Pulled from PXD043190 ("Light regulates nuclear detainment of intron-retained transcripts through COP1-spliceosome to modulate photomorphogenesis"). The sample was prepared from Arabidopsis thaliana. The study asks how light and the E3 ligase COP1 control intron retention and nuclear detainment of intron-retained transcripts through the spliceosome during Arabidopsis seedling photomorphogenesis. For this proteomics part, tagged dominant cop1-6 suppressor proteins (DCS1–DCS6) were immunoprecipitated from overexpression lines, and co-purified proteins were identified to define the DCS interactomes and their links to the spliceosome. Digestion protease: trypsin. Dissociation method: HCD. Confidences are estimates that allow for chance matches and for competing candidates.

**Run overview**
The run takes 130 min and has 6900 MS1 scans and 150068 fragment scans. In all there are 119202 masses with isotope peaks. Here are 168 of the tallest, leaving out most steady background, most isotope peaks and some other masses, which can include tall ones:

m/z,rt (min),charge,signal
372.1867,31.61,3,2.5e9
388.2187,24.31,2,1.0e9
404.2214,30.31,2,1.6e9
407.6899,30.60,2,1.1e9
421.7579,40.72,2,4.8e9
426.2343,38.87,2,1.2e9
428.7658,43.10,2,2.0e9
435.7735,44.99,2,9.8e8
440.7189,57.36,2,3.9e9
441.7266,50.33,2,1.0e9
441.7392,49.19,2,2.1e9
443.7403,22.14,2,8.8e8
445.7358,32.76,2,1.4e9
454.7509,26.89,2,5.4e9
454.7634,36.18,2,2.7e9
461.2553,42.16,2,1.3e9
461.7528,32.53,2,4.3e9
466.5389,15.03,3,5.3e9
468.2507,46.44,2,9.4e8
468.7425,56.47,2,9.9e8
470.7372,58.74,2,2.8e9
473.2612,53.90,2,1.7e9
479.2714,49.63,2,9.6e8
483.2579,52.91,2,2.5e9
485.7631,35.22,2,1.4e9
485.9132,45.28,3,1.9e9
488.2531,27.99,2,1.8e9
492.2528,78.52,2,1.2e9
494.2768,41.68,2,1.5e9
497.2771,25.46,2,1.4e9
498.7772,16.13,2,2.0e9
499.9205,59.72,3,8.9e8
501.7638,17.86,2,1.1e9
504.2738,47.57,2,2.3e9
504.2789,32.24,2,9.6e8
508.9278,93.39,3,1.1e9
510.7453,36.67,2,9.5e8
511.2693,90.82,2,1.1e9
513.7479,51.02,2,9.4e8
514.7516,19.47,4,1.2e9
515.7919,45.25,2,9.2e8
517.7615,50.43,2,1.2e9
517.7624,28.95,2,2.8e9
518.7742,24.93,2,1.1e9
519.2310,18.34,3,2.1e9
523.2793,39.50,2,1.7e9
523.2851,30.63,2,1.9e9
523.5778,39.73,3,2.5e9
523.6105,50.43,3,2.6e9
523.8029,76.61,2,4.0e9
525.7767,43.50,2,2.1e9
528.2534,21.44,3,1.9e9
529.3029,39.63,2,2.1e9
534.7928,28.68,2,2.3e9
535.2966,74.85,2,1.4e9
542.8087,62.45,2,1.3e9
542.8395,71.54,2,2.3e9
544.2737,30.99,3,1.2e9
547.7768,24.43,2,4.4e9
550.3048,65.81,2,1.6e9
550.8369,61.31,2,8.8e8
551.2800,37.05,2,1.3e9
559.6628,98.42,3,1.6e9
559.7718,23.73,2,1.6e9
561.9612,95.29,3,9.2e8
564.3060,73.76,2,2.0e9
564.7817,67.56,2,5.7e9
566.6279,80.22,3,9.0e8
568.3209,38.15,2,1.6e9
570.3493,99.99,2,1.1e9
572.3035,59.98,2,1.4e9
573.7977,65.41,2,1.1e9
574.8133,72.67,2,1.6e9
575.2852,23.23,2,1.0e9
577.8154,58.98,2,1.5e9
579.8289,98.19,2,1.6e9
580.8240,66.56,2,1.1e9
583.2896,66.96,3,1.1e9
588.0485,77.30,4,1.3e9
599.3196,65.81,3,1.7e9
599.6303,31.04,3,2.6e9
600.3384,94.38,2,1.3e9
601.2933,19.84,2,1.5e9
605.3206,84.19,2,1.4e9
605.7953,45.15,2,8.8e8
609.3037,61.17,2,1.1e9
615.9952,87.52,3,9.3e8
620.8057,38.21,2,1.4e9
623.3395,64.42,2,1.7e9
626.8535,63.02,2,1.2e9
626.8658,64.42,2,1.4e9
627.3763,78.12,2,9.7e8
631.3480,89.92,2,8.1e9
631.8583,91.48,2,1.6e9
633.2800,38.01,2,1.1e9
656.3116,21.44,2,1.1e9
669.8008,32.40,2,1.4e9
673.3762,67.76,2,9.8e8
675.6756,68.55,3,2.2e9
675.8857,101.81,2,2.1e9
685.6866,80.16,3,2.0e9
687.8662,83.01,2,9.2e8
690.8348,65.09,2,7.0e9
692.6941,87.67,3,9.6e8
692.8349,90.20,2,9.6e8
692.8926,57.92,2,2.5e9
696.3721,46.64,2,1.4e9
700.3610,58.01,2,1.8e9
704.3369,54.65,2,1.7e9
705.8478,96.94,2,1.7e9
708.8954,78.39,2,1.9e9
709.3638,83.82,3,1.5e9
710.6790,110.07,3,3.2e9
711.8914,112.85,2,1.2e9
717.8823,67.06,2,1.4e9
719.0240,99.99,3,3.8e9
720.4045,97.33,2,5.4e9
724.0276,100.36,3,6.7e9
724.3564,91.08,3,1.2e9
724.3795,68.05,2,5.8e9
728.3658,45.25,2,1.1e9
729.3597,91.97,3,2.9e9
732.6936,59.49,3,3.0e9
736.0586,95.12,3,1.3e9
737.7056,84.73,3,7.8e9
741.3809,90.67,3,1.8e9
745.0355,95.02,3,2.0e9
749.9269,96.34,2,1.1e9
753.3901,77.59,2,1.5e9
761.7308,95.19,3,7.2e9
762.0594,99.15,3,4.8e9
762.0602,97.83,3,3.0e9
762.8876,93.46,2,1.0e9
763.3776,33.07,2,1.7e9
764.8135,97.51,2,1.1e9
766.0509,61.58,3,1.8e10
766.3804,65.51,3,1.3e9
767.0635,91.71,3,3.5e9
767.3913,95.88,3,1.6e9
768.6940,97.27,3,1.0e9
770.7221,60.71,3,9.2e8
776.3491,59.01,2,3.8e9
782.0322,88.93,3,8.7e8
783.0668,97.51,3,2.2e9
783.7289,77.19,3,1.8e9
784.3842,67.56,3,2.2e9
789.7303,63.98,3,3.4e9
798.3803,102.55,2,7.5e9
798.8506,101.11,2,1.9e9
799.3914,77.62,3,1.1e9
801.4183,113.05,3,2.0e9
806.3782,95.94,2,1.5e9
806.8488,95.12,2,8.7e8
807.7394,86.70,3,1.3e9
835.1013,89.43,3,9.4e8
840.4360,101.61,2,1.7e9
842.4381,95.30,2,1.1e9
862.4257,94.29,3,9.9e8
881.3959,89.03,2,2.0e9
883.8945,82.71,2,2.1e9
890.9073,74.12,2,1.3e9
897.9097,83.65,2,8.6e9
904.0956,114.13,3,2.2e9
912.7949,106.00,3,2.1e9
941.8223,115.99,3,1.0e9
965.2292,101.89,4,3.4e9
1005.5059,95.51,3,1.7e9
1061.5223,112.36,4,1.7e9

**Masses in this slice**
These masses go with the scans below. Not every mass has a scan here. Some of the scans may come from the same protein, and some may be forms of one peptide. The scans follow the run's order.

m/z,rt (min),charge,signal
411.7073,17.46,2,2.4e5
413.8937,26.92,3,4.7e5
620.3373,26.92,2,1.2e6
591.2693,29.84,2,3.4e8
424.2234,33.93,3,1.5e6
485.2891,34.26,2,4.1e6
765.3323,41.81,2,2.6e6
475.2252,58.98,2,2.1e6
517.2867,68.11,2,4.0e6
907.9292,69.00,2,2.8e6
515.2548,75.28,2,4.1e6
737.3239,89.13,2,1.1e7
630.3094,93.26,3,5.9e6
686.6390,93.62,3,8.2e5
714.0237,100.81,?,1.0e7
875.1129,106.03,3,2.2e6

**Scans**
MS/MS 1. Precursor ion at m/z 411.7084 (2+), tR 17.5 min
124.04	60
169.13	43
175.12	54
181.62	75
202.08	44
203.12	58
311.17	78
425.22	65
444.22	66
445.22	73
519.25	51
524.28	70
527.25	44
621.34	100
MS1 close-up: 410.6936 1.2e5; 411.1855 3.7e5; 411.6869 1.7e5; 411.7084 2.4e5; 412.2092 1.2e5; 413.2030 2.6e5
Annotation: 175.12 is y1 | 202.08 is b2 | 311.17 is y5^2+ | 425.22 is y3 | 524.28 is y4 | 621.34 is y5
Best match: SNPVYSR
Confidence: 80%
Next best: none of these (20%)

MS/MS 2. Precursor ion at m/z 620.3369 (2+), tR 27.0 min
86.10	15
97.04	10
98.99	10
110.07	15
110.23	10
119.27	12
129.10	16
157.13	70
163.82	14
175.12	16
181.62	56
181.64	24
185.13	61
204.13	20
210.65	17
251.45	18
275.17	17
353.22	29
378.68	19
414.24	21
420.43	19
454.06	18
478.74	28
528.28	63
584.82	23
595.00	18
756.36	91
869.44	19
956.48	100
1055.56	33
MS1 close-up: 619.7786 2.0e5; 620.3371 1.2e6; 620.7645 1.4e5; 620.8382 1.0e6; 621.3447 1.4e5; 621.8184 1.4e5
Annotation: 86.10 is immonium L/I | 110.07 is immonium H | 129.10 is y1-H2O | 157.13 is a2 | 185.13 is b2 | 204.13 is y2 | 275.17 is y3 | 353.22 is b4-H2O | 378.68 is y7^2+ | 478.74 is y9^2+ | 528.28 is y10^2+ | 584.82 is y11^2+ | 756.36 is y7 | 869.44 is y8 | 956.48 is y9
Best match: ALVSIHSQEAGK
Confidence: 99%

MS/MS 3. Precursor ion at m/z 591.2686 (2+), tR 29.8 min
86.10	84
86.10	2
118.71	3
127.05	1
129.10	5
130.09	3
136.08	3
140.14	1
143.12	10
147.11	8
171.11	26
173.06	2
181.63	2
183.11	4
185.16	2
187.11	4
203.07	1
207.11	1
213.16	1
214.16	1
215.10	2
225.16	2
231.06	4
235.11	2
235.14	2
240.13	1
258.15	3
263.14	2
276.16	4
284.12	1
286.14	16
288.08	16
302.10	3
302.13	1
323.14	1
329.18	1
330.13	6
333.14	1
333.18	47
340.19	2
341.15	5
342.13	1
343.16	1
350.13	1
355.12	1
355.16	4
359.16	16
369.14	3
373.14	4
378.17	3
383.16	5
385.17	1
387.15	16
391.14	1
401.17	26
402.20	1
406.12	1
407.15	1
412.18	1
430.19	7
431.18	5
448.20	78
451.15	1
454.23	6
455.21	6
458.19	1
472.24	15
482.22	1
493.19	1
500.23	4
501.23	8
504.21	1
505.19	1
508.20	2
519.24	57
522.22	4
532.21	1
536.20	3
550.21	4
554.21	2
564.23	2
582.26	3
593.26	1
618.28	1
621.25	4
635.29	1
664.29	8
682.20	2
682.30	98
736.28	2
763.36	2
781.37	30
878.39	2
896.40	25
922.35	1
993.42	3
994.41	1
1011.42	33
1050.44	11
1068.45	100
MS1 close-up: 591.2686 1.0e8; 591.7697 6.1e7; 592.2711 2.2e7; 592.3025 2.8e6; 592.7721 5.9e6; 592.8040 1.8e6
Annotation: none
Best match: no reliable match

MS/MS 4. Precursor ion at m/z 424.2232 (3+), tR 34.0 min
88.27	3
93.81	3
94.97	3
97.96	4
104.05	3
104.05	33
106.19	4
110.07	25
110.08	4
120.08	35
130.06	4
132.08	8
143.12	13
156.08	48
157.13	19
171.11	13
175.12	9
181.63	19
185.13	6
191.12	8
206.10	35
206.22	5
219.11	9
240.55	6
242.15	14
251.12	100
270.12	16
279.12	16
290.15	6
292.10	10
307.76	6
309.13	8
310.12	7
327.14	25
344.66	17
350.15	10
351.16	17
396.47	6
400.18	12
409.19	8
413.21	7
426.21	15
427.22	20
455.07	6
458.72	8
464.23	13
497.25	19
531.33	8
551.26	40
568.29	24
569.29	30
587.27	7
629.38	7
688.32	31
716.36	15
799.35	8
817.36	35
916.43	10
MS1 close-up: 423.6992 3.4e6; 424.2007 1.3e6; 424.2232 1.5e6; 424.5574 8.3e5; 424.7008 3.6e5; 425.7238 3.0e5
Annotation: 104.05 is immonium M | 110.07 is immonium H | 157.13 is a2 | 175.12 is y1 | 185.13 is b2 | 242.15 is b3 | 344.66 is y6^2+ | 400.18 is y7-H2O^2+ | 409.19 is y7^2+ | 458.72 is y8^2+ | 464.23 is y4 | 551.26 is y5 | 688.32 is y6 | 799.35 is y7-H2O | 817.36 is y7 | 916.43 is y8
Best match: LAGLVEHSGTMR
Confidence: 99%

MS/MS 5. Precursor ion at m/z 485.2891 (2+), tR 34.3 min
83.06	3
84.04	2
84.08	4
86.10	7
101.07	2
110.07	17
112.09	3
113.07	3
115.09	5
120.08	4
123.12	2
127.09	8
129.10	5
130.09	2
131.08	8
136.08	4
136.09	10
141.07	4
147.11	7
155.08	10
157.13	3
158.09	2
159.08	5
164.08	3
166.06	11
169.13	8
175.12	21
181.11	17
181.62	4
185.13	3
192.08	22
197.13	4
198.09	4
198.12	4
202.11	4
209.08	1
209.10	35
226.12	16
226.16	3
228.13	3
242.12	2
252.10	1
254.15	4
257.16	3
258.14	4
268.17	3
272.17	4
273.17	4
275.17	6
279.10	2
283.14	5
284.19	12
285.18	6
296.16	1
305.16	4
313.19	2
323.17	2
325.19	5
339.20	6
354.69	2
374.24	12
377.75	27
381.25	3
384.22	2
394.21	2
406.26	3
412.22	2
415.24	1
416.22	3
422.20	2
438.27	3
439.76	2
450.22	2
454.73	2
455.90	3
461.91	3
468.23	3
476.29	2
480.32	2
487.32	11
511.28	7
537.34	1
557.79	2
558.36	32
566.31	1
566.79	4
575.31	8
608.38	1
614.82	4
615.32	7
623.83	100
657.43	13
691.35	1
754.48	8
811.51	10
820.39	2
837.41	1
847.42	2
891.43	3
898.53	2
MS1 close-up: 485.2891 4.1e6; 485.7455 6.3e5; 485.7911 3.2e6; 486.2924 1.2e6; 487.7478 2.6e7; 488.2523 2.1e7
Annotation: 84.04 is immonium Q-NH3 | 84.08 is immonium K-NH3 | 86.10 is immonium L/I | 101.07 is immonium Q | 129.10 is y1-H2O | 130.09 is y1-NH3 | 131.08 is a2 | 141.07 is b2-H2O | 147.11 is y1 | 159.08 is b2 | 198.09 is b3-H2O | 242.12 is int SGP | 254.15 is int GPV | 257.16 is y2-H2O | 258.14 is y2-NH3 | 268.17 is int PVA | 275.17 is y2 | 325.19 is int GPVA | 374.24 is y3 | 377.75 is y7^2+ | 381.25 is int PVAI | 384.22 is a5 | 394.21 is b5-H2O | 406.26 is y8^2+ | 412.22 is b5 | 476.29 is precursor-H2O^2+ | 480.32 is int PVAIV | 487.32 is y4 | 558.36 is y5 | 608.38 is int PVAIVQ | 657.43 is y6 | 754.48 is y7 | 811.51 is y8 | 898.53 is y9
Best match: ASGPVAIVQK
Confidence: 99%

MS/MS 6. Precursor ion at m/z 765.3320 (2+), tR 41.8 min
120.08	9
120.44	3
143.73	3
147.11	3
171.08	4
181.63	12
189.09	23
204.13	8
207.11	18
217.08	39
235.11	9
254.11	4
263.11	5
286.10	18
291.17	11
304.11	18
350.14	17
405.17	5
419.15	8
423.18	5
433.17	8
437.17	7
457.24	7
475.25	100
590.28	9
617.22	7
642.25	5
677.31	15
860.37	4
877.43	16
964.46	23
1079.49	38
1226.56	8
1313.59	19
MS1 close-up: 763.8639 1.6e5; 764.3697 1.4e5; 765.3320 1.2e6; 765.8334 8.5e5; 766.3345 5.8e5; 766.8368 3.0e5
Annotation: 120.08 is immonium F | 147.11 is y1 | 189.09 is a2 | 204.13 is y2 | 207.11 is int SF-CO | 217.08 is b2 | 235.11 is int SF | 263.11 is int FD | 286.10 is b3-H2O | 291.17 is y3 | 304.11 is b3 | 350.14 is int SFD | 433.17 is b4-H2O | 457.24 is y5-H2O | 475.25 is y5 | 590.28 is y6 | 677.31 is y7 | 877.43 is y9 | 964.46 is y10 | 1079.49 is y11 | 1226.56 is y12 | 1313.59 is y13
Best match: SESFDSISSDPSSGK
Confidence: 99%

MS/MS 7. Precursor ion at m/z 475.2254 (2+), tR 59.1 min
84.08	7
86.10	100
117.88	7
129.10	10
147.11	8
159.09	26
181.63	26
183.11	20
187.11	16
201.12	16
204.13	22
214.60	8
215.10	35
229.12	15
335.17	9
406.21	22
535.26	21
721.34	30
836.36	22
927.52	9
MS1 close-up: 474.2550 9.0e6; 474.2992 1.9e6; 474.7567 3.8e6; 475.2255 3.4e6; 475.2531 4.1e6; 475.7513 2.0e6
Annotation: 84.08 is immonium K-NH3 | 86.10 is immonium L/I | 129.10 is y1-H2O | 147.11 is y1 | 159.09 is immonium W | 187.11 is y2-NH3 | 201.12 is a2 | 204.13 is y2 | 229.12 is b2 | 335.17 is y3 | 406.21 is y4 | 535.26 is y5 | 721.34 is y6 | 836.36 is y7
Best match: LDWEAMGK
Confidence: 99%

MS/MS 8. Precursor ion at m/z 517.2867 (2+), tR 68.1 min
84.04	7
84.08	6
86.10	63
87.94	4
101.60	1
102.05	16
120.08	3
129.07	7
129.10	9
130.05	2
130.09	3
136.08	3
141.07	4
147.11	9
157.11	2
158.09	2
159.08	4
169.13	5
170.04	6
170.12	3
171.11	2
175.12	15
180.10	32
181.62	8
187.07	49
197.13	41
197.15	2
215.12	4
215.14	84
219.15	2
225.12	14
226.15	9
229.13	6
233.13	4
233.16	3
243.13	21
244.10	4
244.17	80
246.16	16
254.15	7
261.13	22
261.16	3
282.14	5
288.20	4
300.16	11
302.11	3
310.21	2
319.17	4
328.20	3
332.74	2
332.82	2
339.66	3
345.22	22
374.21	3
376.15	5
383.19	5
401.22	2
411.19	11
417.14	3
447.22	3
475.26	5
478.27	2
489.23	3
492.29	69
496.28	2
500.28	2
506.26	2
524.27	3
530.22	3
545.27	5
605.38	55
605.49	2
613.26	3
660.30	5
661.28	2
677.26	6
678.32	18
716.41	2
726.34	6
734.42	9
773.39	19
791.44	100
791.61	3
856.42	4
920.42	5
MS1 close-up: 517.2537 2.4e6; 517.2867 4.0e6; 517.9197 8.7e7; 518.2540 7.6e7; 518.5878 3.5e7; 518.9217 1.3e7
Annotation: 84.04 is immonium E-H2O | 86.10 is immonium L/I | 102.05 is a1 | 120.08 is immonium F | 157.11 is y1-H2O | 158.09 is y1-NH3 | 159.08 is int GE-CO | 171.11 is int IG | 175.12 is y1 | 187.07 is int GE | 215.14 is a2 | 225.12 is b2-H2O | 229.13 is y2-NH3 | 233.16 is int IF-CO | 243.13 is b2 | 246.16 is y2 | 261.16 is int IF | 282.14 is b3-H2O | 300.16 is b3 | 328.20 is y3-NH3 | 345.22 is y3 | 411.19 is b4-H2O | 447.22 is int GEIF | 475.26 is y4-NH3 | 492.29 is y4 | 524.27 is b5-H2O | 605.38 is y5 | 716.41 is y6-H2O | 734.42 is y6 | 791.44 is y7
Best match: EIGEIFVAR
Confidence: 99%
Apparently also in the isolation window: IM[Oxidation]LDWDPK, 2+, precursor 517.25. Ions: 147.11 is y1 | 244.17 is y2 | 261.13 is b2 | 374.21 is b3 | 489.23 is b4 | 545.27 is y4 | 660.30 is y5 | 920.42 is y7

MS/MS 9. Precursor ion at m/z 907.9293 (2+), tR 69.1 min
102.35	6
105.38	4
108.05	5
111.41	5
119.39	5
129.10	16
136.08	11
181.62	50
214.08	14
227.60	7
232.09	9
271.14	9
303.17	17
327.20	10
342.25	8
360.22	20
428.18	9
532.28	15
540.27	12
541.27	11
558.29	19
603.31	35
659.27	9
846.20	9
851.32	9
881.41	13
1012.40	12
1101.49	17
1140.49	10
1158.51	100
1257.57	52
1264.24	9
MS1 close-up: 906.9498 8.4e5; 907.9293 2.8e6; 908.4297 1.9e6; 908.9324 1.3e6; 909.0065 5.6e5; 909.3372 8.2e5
Annotation: 129.10 is y1-H2O | 136.08 is immonium Y | 214.08 is b3-H2O | 232.09 is b3 | 271.14 is int GVN | 327.20 is int VNL | 360.22 is y3 | 428.18 is b5-NH3 | 532.28 is y5 | 540.27 is b6-H2O | 541.27 is b6-NH3 | 558.29 is b6 | 603.31 is y6 | 881.41 is y8 | 1101.49 is y10 | 1140.49 is y11-H2O | 1158.51 is y11 | 1257.57 is y12
Best match: SSGVNLVGGYYDAGDNVK
Confidence: 90%

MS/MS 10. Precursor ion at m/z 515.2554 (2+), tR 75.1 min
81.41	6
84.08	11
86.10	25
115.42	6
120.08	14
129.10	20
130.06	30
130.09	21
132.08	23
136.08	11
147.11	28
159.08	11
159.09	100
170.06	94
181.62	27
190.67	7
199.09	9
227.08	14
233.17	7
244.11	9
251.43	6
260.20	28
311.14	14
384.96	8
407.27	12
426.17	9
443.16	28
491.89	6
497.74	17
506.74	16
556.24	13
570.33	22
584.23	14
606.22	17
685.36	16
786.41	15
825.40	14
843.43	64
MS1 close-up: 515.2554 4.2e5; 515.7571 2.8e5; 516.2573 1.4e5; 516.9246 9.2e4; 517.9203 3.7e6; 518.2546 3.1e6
Annotation: 84.08 is immonium K-NH3 | 86.10 is immonium L/I | 120.08 is immonium F | 129.10 is y1-H2O | 130.09 is y1-NH3 | 136.08 is immonium Y | 147.11 is y1 | 159.08 is int GT | 159.09 is immonium W | 244.11 is b2 | 260.20 is y2 | 311.14 is int YF | 407.27 is y3 | 426.17 is int DYF | 506.74 is precursor-NH3^2+ | 570.33 is y4 | 685.36 is y5 | 786.41 is y6 | 843.43 is y7
Best match: WGTDYFIK
Confidence: 50%
Next best: WGTDYFLK (50%)
These differ only by I and L, which have the same mass.

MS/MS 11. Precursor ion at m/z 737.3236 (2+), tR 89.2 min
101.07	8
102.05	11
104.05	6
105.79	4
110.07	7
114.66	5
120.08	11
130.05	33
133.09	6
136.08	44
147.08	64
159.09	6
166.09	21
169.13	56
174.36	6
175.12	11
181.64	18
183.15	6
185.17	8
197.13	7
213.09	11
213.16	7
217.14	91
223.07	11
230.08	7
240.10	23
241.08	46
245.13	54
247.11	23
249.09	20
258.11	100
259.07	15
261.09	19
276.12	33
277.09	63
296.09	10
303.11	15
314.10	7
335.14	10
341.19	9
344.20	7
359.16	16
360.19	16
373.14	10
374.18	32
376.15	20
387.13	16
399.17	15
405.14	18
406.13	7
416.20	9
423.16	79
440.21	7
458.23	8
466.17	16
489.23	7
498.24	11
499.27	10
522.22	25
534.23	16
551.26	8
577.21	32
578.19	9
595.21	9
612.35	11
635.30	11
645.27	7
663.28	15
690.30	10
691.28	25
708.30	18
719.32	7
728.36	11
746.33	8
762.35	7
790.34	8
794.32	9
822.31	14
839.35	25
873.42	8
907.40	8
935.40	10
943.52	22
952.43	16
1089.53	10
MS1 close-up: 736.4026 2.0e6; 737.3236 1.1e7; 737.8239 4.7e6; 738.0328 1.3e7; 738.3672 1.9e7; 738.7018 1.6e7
Annotation: none
Best match: not identified

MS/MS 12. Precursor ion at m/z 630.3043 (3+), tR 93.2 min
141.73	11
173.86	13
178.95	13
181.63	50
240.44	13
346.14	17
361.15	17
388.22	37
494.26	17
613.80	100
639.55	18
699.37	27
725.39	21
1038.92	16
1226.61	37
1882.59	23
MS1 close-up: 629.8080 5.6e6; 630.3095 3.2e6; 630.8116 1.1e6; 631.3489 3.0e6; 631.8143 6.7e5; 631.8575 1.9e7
Annotation: 346.14 is b4 | 388.22 is y4 | 613.80 is y11^2+ | 725.39 is y7 | 1226.61 is y11
Best match: SGNSFGLPSWMHSLPSGK
Confidence: 60%
Next best: none of these (40%)

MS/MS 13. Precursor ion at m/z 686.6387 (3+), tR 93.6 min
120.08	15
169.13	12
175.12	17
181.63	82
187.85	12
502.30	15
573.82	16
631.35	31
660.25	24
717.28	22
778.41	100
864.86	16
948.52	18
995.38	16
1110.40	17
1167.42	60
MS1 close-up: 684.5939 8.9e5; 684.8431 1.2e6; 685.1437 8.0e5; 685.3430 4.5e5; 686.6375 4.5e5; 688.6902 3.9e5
Annotation: 120.08 is immonium F | 175.12 is y1 | 502.30 is y4 | 631.35 is y5 | 660.25 is b6 | 717.28 is b7 | 778.41 is y6 | 948.52 is y8 | 995.38 is b9 | 1110.40 is b10 | 1167.42 is b11
Best match: SDRGEDGYDDGIFEDLVR
Confidence: 99%

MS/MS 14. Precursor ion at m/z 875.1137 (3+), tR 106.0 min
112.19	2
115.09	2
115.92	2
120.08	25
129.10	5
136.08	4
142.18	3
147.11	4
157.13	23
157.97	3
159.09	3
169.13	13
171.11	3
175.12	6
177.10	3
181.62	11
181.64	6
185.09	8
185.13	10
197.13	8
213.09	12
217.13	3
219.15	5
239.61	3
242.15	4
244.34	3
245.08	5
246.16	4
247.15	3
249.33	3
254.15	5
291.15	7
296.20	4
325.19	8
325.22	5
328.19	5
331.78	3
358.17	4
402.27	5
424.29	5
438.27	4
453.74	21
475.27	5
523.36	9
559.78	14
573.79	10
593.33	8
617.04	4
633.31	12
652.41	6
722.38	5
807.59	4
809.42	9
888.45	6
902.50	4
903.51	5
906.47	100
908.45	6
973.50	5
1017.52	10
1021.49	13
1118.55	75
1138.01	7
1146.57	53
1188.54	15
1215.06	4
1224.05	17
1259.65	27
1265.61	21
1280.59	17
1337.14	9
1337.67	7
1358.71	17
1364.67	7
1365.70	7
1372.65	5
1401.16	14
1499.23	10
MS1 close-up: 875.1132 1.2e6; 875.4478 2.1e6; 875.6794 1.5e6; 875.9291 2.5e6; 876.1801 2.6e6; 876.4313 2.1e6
Annotation: 120.08 is immonium F | 136.08 is immonium Y | 157.13 is int LA-CO | 169.13 is int PV-CO | 175.12 is y1 | 185.09 is int PS | 185.13 is int LA | 197.13 is int PV | 213.09 is int PD | 245.08 is int DE | 246.16 is y2 | 296.20 is int PVV | 325.22 is b3 | 424.29 is b4 | 453.74 is y8^2+ | 523.36 is b5 | 559.78 is y10^2+ | 573.79 is b10^2+ | 593.33 is y5 | 633.31 is y11^2+ | 652.41 is b6 | 722.38 is y6 | 809.42 is y7 | 888.45 is y8-H2O | 902.50 is b8 | 903.51 is b8 M+1 | 906.47 is y8 | 1017.52 is b9 | 1021.49 is y9 | 1118.55 is y10 | 1146.57 is b10 | 1259.65 is b11 | 1265.61 is y11 | 1358.71 is b12 | 1364.67 is y12
Best match: KPVVVESYDEIVFPDPSESFLAR
Confidence: 99%

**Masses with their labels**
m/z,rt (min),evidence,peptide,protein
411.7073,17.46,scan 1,SNPVYSR (uncertain),"At1g64390, if the peptide is right"
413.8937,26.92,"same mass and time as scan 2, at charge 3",ALVSIHSQEAGK,CBSDUF1 (or a close relative)
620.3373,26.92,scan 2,ALVSIHSQEAGK,CBSDUF1 (or a close relative)
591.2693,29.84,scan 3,not assigned,-
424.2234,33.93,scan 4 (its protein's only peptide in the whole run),LAGLVEHSGTMR,ubiquitinyl hydrolase 1 (A0A7G2DRW9) (rests on one peptide)
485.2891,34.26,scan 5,ASGPVAIVQK,At1g64390
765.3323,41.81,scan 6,SESFDSISSDPSSGK,STR4A
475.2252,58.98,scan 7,LDWEAMGK,CBSDUF1
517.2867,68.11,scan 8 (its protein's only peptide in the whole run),EIGEIFVAR,CRR3 (rests on one peptide)
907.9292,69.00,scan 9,SSGVNLVGGYYDAGDNVK,At1g64390
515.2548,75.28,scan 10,WGTDYFIK (I or L uncertain),At1g64390 (or a close relative)
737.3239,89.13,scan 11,not assigned,-
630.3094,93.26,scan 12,SGNSFGLPSWMHSLPSGK (uncertain),"At1g64390, if the peptide is right"
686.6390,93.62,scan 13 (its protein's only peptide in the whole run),SDRGEDGYDDGIFEDLVR,KTI12 (rests on one peptide)
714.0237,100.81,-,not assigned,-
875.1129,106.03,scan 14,KPVVVESYDEIVFPDPSESFLAR,TAF14B

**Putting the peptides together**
- Scans 2 and 7: 2 peptides of DUF21 domain-containing protein At4g14240 (CBSDUF1, Q67XQ0). These scans cover residues 194-205 and 247-254 of its 494 residues. 1 of the peptides could also come from a close relative.
- Scans 5, 9 and 10: 3 peptides of Endoglucanase 6 (At1g64390, Q42059). These scans cover residues 64-81, 119-126 and 524-533 of its 620 residues. 1 of the peptides could also come from a close relative. Scans 1 and 12 may belong here too.